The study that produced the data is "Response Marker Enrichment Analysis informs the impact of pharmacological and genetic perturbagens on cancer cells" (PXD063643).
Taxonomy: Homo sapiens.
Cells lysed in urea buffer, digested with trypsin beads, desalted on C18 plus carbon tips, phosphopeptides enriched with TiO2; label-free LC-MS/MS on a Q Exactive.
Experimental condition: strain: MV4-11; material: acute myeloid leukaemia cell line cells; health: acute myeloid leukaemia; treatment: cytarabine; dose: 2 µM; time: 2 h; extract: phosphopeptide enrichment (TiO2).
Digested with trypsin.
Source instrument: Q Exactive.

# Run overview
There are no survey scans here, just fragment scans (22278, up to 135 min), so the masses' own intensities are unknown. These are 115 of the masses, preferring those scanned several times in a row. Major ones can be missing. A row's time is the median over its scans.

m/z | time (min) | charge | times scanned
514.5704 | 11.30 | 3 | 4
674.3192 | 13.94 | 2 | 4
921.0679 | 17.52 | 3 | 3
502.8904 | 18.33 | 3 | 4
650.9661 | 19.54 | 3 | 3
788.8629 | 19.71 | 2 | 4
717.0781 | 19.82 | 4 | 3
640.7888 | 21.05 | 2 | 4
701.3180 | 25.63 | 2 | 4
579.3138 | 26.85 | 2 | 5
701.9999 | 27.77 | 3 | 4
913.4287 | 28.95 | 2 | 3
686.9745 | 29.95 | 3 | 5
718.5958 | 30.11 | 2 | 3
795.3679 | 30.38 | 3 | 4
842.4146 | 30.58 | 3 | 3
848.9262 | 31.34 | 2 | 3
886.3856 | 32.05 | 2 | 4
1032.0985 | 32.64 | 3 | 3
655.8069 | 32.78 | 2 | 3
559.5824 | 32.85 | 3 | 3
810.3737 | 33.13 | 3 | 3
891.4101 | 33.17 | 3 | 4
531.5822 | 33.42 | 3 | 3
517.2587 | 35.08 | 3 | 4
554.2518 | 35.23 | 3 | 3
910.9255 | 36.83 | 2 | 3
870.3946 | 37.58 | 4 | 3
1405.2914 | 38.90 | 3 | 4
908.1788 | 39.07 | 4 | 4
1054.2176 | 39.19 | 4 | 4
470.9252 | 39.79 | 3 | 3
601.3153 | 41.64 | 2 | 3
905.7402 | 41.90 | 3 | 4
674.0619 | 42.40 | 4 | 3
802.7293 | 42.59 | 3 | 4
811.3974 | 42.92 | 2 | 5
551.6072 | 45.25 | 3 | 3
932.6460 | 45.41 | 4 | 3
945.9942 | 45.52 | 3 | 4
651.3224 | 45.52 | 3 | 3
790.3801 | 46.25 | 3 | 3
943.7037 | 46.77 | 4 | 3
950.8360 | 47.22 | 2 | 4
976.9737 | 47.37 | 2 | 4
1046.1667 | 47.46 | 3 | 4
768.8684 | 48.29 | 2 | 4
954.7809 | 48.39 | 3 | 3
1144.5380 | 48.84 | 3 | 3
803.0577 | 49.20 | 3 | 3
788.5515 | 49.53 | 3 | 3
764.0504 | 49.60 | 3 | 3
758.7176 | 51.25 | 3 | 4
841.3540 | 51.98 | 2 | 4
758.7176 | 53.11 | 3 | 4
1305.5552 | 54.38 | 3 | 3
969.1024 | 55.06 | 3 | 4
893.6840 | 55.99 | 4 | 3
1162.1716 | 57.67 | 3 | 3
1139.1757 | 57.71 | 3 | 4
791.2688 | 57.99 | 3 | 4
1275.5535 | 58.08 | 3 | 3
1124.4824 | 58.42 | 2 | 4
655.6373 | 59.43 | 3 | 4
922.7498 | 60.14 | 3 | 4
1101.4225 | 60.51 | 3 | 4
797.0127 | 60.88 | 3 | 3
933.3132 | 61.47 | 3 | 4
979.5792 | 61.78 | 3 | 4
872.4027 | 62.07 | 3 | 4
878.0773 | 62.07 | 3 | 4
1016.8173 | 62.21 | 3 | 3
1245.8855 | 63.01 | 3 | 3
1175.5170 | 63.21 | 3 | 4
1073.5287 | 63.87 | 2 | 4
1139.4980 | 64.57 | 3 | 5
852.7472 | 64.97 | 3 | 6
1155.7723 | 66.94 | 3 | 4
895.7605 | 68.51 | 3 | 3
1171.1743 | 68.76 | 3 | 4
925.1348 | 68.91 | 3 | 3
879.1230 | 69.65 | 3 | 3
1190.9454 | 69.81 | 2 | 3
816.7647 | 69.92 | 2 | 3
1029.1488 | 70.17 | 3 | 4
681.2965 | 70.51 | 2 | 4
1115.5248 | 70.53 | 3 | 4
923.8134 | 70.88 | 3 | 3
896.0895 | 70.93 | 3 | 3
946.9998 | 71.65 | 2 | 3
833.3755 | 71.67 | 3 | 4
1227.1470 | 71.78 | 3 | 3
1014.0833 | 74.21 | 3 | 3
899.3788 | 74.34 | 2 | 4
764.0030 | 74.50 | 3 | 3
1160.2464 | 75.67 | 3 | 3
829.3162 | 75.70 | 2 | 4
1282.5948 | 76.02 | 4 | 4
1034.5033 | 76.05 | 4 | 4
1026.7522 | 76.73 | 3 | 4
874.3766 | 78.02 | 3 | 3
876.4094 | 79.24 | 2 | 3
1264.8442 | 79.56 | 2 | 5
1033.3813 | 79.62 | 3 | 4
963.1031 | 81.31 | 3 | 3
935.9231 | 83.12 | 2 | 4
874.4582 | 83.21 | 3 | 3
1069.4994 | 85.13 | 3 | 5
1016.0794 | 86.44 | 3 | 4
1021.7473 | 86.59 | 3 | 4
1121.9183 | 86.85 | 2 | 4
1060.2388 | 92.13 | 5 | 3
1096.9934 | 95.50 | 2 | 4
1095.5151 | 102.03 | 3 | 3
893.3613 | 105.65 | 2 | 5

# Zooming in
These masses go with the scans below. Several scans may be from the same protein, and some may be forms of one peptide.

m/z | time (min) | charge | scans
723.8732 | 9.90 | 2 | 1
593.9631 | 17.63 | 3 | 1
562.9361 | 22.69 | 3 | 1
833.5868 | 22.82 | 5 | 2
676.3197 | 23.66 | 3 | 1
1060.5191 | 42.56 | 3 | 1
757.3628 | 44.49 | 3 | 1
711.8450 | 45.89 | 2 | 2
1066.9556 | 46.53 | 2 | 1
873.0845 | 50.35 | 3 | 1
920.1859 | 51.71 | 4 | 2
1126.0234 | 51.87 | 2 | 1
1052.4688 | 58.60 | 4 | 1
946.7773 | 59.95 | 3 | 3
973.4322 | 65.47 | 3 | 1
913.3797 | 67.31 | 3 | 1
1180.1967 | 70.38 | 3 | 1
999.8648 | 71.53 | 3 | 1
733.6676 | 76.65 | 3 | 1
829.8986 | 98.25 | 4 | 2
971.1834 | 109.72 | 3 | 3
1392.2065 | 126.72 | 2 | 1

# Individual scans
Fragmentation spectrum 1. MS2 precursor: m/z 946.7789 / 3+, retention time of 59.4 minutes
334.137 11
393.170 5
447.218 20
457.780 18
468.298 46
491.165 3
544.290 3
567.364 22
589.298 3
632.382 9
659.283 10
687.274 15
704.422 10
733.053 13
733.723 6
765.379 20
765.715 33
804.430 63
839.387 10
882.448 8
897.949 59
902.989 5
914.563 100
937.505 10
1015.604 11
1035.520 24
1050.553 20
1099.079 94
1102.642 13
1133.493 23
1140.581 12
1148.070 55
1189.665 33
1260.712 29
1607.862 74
What each peak is: y4 (468.298) | y5 +V (567.364) | y6 +H (704.422) | y8 +PL (914.563) | y8(2+) (457.780) | y9 +T (1015.604) | y10 +S (1102.642) | y11 +S (1189.665) | y12 +A (1260.712) | y15 +PSY (1607.862) | y15(2+) (804.430) | b4-98 (447.218) | b10-98 (1133.493) | internal PPES[+79.9663]PV (687.274)
Interpretation: ISYT[+79.9663]PPES[+79.9663]PVPSYASSTPLHVPVPR, 60% / IS[+79.9663]YTPPES[+79.9663]PVPSYASSTPLHVPVPR, 25% / something unlisted, 15%

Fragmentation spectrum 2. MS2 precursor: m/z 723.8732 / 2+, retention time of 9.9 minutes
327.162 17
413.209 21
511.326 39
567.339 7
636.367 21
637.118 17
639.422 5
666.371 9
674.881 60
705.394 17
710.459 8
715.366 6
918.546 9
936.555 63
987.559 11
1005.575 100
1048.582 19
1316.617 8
What each peak is: y5 (511.326) | y6 +K (639.422) | y7 +A (710.459) | y9 +PE (936.555) | y9-18 (918.546) | y10-98 (1005.575) | y11-98(2+) (567.339) | b3-17 (327.162) | b4-98 (413.209) | b10-98 (1048.582) | precursor-98(2+) (674.881) | precursor-17(2+) (715.366)
Interpretation: TNKS[+79.9663]PEAKPLPGK, 99%

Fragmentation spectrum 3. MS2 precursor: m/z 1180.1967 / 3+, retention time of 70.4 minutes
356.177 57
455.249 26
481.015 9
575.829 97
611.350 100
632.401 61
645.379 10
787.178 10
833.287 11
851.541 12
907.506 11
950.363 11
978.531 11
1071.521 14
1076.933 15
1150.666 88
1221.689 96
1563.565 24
What each peak is: y7 (851.541) | y10 +PSD (1150.666) | y10(2+) (575.829) | y11 +A (1221.689) | y11(2+) (611.350) | b3 +[+42.0106]-ALE (356.177) | b4 +V (455.249)
Interpretation: [+42.0106]-ALEVGDMEDGQLSDSDS[+79.9663]DMTVAPSDRPLQLPK, 20% / [+42.0106]-ALEVGDMEDGQLSDS[+79.9663]DSDMTVAPSDRPLQLPK, 20% / [+42.0106]-ALEVGDMEDGQLS[+79.9663]DSDSDMTVAPSDRPLQLPK, 20% / something unlisted, 40%

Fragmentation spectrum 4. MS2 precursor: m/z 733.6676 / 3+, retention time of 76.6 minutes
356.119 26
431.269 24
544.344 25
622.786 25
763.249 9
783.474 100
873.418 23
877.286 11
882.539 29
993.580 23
What each peak is: y4 (431.269) | y5 +L (544.344) | b6 (763.249) | b7 +N (877.286) | y8-98 (783.474) | y9-98 (882.539)
Interpretation: EDEMEENLTQVGS[+79.9663]ILGNLK, 90%

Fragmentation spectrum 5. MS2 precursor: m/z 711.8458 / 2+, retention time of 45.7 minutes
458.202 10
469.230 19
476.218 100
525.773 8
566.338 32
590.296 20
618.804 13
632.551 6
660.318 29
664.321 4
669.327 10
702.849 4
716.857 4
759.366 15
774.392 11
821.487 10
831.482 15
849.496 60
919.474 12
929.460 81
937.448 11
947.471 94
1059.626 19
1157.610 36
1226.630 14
What each peak is: y4 (476.218) | y7 +PSV (759.366) | b5 (664.321) | b8 +PSV (947.471) | b10 +PL (1157.610) | y4-18 (458.202) | b5-98 (566.338) | b8-98 (849.496) | b8-18 (929.460) | b10-98 (1059.626) | b11-18 (1226.630) | a8 (919.474)
Interpretation: RVQS[+79.9663]LPSVPLSC[+57.0215], 80% / something unlisted, 20%

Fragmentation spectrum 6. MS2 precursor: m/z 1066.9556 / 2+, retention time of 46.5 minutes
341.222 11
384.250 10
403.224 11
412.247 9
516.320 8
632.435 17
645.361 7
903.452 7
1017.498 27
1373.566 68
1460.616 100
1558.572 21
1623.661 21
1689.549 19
What each peak is: y3 +VER (403.224) | y4 +L (516.320) | y5 +E (645.361) | y7 +EE (903.452) | y8 +N (1017.498) | y13 (1558.572) | b4 (341.222) | b5 +A (412.247) | y12-98 (1373.566) | y13-98 (1460.616) | y14-98 (1623.661)
Interpretation: GLVAAYSGDS[+79.9663]DNEEELVER, 70% / GLVAAYS[+79.9663]GDSDNEEELVER, 30%

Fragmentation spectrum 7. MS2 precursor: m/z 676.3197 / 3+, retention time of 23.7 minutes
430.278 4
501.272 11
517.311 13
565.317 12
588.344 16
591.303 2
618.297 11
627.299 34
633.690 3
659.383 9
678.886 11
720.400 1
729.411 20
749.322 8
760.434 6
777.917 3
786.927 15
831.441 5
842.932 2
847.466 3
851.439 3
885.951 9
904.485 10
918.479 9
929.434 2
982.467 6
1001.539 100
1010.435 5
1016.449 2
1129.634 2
What each peak is: y4 (430.278) | y5 +S (517.311) | y6 +A (588.344) | y7 +A (659.383) | y8 +T (760.434) | y9 +S (847.466) | y10 +G (904.485) | y11 +P (1001.539) | y11(2+) (501.272) | y12 +K (1129.634) | y12(2+) (565.317) | y14(2+) +LN (678.886) | y15(2+) +T (729.411) | y16(2+) +D (786.927) | y17(2+) +E (851.439) | y15-18(2+) (720.400) | y16-18(2+) (777.917) | y17-17(2+) (842.932) | y18-98(2+) (885.951)
Interpretation: ASS[+79.9663]EDTLNKPGSTAASGVVR, 65% / AS[+79.9663]SEDTLNKPGSTAASGVVR, 25% / ASSEDT[+79.9663]LNKPGSTAASGVVR, 10%

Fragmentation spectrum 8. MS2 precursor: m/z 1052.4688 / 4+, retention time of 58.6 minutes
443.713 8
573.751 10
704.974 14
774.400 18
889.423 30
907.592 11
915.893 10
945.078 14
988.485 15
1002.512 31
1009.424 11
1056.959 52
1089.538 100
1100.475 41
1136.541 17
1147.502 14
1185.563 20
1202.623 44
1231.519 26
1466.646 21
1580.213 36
What each peak is: y7 (774.400) | y8 +D (889.423) | y9 +L (1002.512) | y10 +S (1089.538) | y11 +L (1202.623) | y21(2+) (1185.563) | y21-98(2+) (1136.541)
Interpretation: NSIQNQESYEDGPC[+57.0215]TITS[+79.9663]NKNSDNNLLSLDGLDNEVK picked at isotope +1, 20% / NSIQNQESYEDGPC[+57.0215]TITSNKNS[+79.9663]DNNLLSLDGLDNEVK picked at isotope +1, 15% / NSIQNQESYEDGPC[+57.0215]TIT[+79.9663]SNKNSDNNLLSLDGLDNEVK picked at isotope +1, 10% / something unlisted, 55%

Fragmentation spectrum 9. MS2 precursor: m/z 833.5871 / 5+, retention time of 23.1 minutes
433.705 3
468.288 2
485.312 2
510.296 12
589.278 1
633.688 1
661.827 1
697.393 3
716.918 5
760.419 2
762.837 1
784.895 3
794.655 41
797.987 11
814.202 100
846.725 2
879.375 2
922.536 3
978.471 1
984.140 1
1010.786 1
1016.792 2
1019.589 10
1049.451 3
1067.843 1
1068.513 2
What each peak is: -
Interpretation: no reliable match

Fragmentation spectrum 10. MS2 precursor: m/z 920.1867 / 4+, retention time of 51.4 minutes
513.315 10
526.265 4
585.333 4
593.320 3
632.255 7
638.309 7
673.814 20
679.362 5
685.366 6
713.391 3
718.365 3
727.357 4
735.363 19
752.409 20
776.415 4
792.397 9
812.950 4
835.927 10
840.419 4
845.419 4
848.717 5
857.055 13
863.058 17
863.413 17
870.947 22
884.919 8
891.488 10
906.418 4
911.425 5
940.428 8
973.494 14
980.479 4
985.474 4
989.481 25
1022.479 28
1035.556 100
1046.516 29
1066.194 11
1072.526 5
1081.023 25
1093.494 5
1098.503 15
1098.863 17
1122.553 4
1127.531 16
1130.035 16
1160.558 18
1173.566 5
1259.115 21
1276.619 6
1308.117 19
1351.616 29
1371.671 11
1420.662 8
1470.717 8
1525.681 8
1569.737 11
What each peak is: y5 (585.333) | y6 +Q (713.391) | y9 +PPQ (1035.556) | y15(2+) (884.919) | y17(2+) +FQ (1022.479) | y19(2+) +SQ (1130.035) | y22(2+) +PQM (1308.117) | y23(2+) +S (1351.616) | y28(3+) (1098.503) | y29(3+) +S (1127.531) | b11 (1160.558) | y13-98 (1470.717) | y15-98(2+) (835.927) | y16-17(2+) (940.428) | y17-98(2+) (973.494) | y19-98(2+) (1081.023) | y22-98(2+) (1259.115) | internal PSPLM (526.265)
Interpretation: EAPSPLMIHSPQMSQFQSLTHQS[+79.9663]PPQQNVQPK, 75% / EAPSPLMIHSPQMSQFQSLT[+79.9663]HQSPPQQNVQPK, 10% / EAPSPLMIHSPQMSQFQS[+79.9663]LTHQSPPQQNVQPK, 5%

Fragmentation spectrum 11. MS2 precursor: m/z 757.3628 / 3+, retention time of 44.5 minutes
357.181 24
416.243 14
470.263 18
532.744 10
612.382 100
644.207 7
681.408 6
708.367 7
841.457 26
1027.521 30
What each peak is: y5 (612.382) | y7 +ND (841.457) | y9 +GE (1027.521) | b3 +NIE (357.181) | b4 +L (470.263)
Interpretation: NIELIC[+57.0215]QENEGENDPVLQR, 90%

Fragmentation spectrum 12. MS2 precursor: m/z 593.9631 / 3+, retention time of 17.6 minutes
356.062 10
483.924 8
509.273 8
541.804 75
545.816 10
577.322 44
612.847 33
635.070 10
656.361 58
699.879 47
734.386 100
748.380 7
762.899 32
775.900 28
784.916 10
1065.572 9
What each peak is: y9(2+) (541.804) | y10(2+) +A (577.322) | y11(2+) +A (612.847) | y12(2+) +S (656.361) | y13(2+) +S (699.879) | y9-17 (1065.572) | y14-98(2+) (734.386) | y15-98(2+) (784.916)
Interpretation: LTS[+79.9663]SSAAPQRPISTQR, 85% / something unlisted, 15%

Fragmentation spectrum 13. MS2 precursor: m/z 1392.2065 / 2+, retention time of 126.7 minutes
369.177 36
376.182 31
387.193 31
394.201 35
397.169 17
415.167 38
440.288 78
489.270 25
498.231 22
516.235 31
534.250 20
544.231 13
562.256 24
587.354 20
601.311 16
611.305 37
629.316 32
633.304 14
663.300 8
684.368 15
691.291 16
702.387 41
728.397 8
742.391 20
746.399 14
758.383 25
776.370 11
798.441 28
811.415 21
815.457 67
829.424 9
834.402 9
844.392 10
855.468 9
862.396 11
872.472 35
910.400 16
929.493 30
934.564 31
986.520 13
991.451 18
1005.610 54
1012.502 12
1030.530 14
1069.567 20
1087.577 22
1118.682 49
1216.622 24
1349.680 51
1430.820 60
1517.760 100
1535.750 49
What each peak is: y3 +FEV (394.201) | b4 (440.288) | b5 +F (587.354) | b6 +D (702.387) | b7 +L (815.457) | b8 +G (872.472) | b9 +G (929.493) | b10 +G (986.520) | b11 +T (1087.577) | b13 +FD (1349.680) | b15 +VS (1535.750) | y3-18 (376.182) | y4-18 (489.270) | b6-18 (684.368) | b7-17 (798.441) | b8-17 (855.468) | b11-18 (1069.567) | b12-18 (1216.622) | b15-18 (1517.760)
Interpretation: NVLIFDLGGGTFDVSILTIEDGIFEV, 90%

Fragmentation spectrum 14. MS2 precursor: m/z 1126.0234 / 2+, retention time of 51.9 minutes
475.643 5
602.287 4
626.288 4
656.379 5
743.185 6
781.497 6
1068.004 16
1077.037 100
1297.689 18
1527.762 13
What each peak is: y6 (656.379) | y14 (1527.762) | b6-98 (626.288) | precursor-98(2+) (1077.037)
Interpretation: RGS[+79.9663]DIDNPTLTVMDISPPSR, 55% / something unlisted, 45%

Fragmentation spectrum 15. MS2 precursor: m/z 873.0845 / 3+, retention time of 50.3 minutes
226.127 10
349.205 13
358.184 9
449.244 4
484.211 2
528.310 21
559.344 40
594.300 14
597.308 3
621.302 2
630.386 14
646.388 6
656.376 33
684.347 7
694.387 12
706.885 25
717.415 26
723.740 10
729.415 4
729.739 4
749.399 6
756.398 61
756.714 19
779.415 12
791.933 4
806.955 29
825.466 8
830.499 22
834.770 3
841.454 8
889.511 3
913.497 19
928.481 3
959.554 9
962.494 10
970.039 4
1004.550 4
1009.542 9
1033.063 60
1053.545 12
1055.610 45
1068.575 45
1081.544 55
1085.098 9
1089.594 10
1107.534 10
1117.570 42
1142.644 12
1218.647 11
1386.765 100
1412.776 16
What each peak is: y3 +TTK (349.205) | y5 +PI (559.344) | y6 +A (630.386) | y7 +S (717.415) | y8 +L (830.499) | y10 +PQ (1055.610) | y10(2+) (528.310) | y11 +S (1142.644) | y13 +PF (1386.765) | y21-98(2+) (1081.544) | b6-98 (484.211)
Interpretation: TGQAGS[+79.9663]LSGS[+79.9663]PKPFSPQLSAPITTK, 35% / TGQAGSLS[+79.9663]GS[+79.9663]PKPFSPQLSAPITTK, 35% / TGQAGS[+79.9663]LS[+79.9663]GSPKPFSPQLSAPITTK, 10% / something unlisted, 20%

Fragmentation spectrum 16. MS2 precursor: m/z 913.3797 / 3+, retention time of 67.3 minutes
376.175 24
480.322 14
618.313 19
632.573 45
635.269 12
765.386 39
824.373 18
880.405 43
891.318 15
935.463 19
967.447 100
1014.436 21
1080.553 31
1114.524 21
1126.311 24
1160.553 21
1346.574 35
What each peak is: y5 (618.313) | y6 +F (765.386) | y7 +D (880.405) | y8 +S (967.447) | y9 +L (1080.553) | b10-18 (1014.436)
Interpretation: GPVPGDLS[+79.9663]QTSEDQS[+79.9663]LSDFEISNR, 25% / GPVPGDLSQTS[+79.9663]EDQS[+79.9663]LSDFEISNR, 15% / GPVPGDLSQT[+79.9663]SEDQS[+79.9663]LSDFEISNR, 10% / something unlisted, 50%

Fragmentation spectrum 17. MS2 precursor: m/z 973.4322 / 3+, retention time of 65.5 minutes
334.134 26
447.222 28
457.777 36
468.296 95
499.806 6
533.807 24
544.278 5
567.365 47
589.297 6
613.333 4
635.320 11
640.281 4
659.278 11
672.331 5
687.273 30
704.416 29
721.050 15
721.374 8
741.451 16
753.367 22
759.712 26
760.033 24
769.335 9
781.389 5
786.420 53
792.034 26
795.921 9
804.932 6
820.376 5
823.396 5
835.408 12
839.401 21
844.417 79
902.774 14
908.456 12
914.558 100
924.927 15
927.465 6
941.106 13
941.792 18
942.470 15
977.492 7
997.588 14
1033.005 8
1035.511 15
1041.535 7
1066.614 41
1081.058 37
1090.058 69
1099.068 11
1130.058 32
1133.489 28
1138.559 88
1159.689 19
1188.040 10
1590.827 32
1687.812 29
What each peak is: y4 (468.296) | y5 +V (567.365) | y6 +H (704.416) | y8 +PL (914.558) | y8(2+) (457.777) | y11(2+) +SST[+79.9663] (635.320) | y15 (1687.812) | y15(2+) (844.417) | y17(2+) +PV (942.470) | y9-98 (997.588) | y15-18(2+) (835.408) | y21-98(2+) (1138.559) | b4-98 (447.222) | b5-98 (544.278) | b10-98 (1133.489) | internal PPES[+79.9663]PV (687.273)
Interpretation: ISYT[+79.9663]PPES[+79.9663]PVPSYASST[+79.9663]PLHVPVPR, 45% / IS[+79.9663]YTPPES[+79.9663]PVPSYASST[+79.9663]PLHVPVPR, 15% / ISYT[+79.9663]PPES[+79.9663]PVPSYAS[+79.9663]STPLHVPVPR, 10% / ISYT[+79.9663]PPES[+79.9663]PVPSY[+79.9663]ASSTPLHVPVPR, 5% / something unlisted, 25%

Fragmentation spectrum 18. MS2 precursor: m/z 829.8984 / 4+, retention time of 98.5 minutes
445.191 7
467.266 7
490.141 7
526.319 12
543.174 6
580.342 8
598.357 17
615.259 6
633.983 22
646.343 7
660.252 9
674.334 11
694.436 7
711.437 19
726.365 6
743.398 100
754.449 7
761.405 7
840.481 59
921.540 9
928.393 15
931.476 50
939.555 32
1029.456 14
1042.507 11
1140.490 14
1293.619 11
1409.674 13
What each peak is: y8 (928.393) | y9 +T (1029.456) | b6 (598.357) | b7 +L (711.437) | b8 +E (840.481) | b9 +V (939.555) | y6-98 (646.343) | y7-98 (743.398) | y9-98 (931.476) | y10-17 (1140.490) | y12-98 (1293.619) | b5-18 (467.266) | b6-18 (580.342) | b9-18 (921.540)
Interpretation: ATLQALLEVVASDDGDVLDSFQTSPSTES[+79.9663]LK, 30% / ATLQALLEVVASDDGDVLDSFQTSPS[+79.9663]TESLK, 25% / ATLQALLEVVASDDGDVLDSFQTSPST[+79.9663]ESLK, 20% / ATLQALLEVVASDDGDVLDSFQTS[+79.9663]PSTESLK, 15%

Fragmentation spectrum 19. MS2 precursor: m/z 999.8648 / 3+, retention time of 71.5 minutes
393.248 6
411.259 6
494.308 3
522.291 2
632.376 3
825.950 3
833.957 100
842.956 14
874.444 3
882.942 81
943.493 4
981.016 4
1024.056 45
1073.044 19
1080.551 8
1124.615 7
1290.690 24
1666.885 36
What each peak is: y8 (943.493) | y9 +H (1080.551) | y11 +PI (1290.690) | y15(2+) (882.942) | y19(2+) (1073.044) | y15-98 (1666.885) | y15-98(2+) (833.957) | y19-98(2+) (1024.056) | b5-18 (522.291) | internal LSPL (411.259)
Interpretation: ELSPLISLPSPVPPLS[+79.9663]PIHSNQQTLPR, 60% / something unlisted, 40%

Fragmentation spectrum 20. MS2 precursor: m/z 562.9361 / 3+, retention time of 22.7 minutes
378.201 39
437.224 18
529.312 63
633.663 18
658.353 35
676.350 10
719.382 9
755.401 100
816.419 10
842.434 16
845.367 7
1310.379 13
What each peak is: y5 (529.312) | y6 +E (658.353) | y7 +P (755.401) | y7(2+) (378.201) | y8 +S (842.434) | b9 (845.367) | b5-98 (437.224) | b8-98 (676.350)
Interpretation: GRGPS[+79.9663]PAAASPEGSPLR, 90%

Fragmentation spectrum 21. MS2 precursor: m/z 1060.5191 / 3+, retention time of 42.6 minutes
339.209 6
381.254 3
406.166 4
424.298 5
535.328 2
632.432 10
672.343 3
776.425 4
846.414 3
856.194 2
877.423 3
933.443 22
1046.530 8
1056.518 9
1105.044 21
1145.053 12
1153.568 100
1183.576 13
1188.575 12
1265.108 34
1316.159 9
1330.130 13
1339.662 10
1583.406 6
What each peak is: y6 (672.343) | y8 +SS (846.414) | y9 +S (933.443) | y10 +I (1046.530) | y11 +H (1183.576) | y19(2+) (1056.518) | y20(2+) +P (1105.044) | y21(2+) +P (1153.568) | b4 (339.209) | y21-17(2+) (1145.053) | y24-98(2+) (1265.108) | b6-18 (535.328) | b9-98 (776.425) | internal PGLI (381.254)
Interpretation: APGLITPGS[+79.9663]PPPAQQNQYVHISSSPQNTGR, 70% / APGLIT[+79.9663]PGSPPPAQQNQYVHISSSPQNTGR, 15%

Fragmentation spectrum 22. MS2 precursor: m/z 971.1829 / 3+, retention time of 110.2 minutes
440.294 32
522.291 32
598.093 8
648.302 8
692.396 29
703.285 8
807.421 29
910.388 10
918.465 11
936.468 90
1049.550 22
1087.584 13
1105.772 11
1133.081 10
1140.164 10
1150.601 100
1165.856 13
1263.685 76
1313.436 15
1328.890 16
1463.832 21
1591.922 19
What each peak is: y4 (522.291) | y6 +GI (692.396) | y7 +D (807.421) | y8 +E (936.468) | y9 +I (1049.550) | y10 +T (1150.601) | y11 +L (1263.685) | b11 (1087.584) | y8-18 (918.465)
Interpretation: NVLIFDLGGGTFDVSILTIEDGIFEVK, 90%

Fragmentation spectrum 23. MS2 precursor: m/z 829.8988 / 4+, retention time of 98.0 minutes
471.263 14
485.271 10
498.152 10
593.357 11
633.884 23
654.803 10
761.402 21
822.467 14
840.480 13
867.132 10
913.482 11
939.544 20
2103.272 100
What each peak is: y7 (761.402) | b5 (485.271) | b8 +LLE (840.480) | b9 +V (939.544) | b8-18 (822.467)
Interpretation: ATLQALLEVVASDDGDVLDSFQTS[+79.9663]PSTESLK, 45% / ATLQALLEVVASDDGDVLDSFQT[+79.9663]SPSTESLK, 5% / something unlisted, 50%

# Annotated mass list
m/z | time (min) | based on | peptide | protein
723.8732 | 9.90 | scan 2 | TNKS[+79.9663]PEAKPLPGK | NOP2
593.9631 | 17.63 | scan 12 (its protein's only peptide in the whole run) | LTS[+79.9663]SSAAPQRPISTQR | MAPRE1 (rests on one peptide)
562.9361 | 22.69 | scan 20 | GRGPS[+79.9663]PAAASPEGSPLR | GMIP
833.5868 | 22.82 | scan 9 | unknown | -
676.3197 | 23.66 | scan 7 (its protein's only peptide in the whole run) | ASS[+79.9663]EDTLNKPGSTAASGVVR (site uncertain) | SPECC1 (rests on one peptide)
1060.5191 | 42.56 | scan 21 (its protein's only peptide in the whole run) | APGLITPGS[+79.9663]PPPAQQNQYVHISSSPQNTGR (site uncertain) | ATXN1 (rests on one peptide)
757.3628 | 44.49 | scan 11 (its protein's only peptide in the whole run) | NIELIC[+57.0215]QENEGENDPVLQR | MAPRE1 (rests on one peptide)
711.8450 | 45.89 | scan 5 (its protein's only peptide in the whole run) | RVQS[+79.9663]LPSVPLSC[+57.0215] (uncertain) | PNPLA2, if the peptide is right (rests on one peptide)
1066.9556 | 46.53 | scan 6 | GLVAAYSGDS[+79.9663]DNEEELVER (site uncertain) | RBM5
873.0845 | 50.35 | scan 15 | TGQAGS[+79.9663]LSGS[+79.9663]PKPFSPQLSAPITTK (site uncertain) | ZMYND8
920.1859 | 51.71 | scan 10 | EAPSPLMIHSPQMSQFQSLTHQS[+79.9663]PPQQNVQPK (site uncertain) | BRD4
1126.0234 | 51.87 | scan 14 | RGS[+79.9663]DIDNPTLTVMDISPPSR (uncertain) | MAP3K2, if the peptide is right
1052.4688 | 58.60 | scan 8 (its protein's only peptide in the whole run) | NSIQNQESYEDGPC[+57.0215]TITS[+79.9663]NKNSDNNLLSLDGLDNEVK picked at isotope +1 (only a guess) | TRAPPC8, if the peptide is right (rests on one peptide)
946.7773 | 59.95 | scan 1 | ISYT[+79.9663]PPES[+79.9663]PVPSYASSTPLHVPVPR (site uncertain) | ETV6
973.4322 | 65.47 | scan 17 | ISYT[+79.9663]PPES[+79.9663]PVPSYASST[+79.9663]PLHVPVPR (only a guess) | ETV6, if the peptide is right
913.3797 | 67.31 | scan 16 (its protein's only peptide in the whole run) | GPVPGDLS[+79.9663]QTSEDQS[+79.9663]LSDFEISNR (only a guess) | SNX29, if the peptide is right (rests on one peptide)
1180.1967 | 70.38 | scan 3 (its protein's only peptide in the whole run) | [+42.0106]-ALEVGDMEDGQLSDSDS[+79.9663]DMTVAPSDRPLQLPK (only a guess) | PHAX, if the peptide is right (rests on one peptide)
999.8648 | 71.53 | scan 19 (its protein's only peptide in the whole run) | ELSPLISLPSPVPPLS[+79.9663]PIHSNQQTLPR (uncertain) | AFF1, if the peptide is right (rests on one peptide)
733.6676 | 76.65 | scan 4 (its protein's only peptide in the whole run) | EDEMEENLTQVGS[+79.9663]ILGNLK | SNAP23 (rests on one peptide)
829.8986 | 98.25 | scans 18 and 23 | ATLQALLEVVASDDGDVLDSFQTS[+79.9663]PSTESLK (only a guess) | ARHGAP4, if the peptide is right
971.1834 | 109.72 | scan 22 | NVLIFDLGGGTFDVSILTIEDGIFEVK | HSPA8 (or a close relative)
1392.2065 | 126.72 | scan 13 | NVLIFDLGGGTFDVSILTIEDGIFEV | HSPA8 (or a close relative)

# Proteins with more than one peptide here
- Scans 11 and 12: 2 peptides of Microtubule-associated protein RP/EB family member 1 (MAPRE1, Q15691). These scans cover residues 153-168 and 223-241 of its 268 residues.
- Scans 13 and 22: 2 peptides of Heat shock cognate 71 kDa protein (HSPA8, P11142). These scans cover residues 194-220 of its 646 residues. Each could also come from a close relative.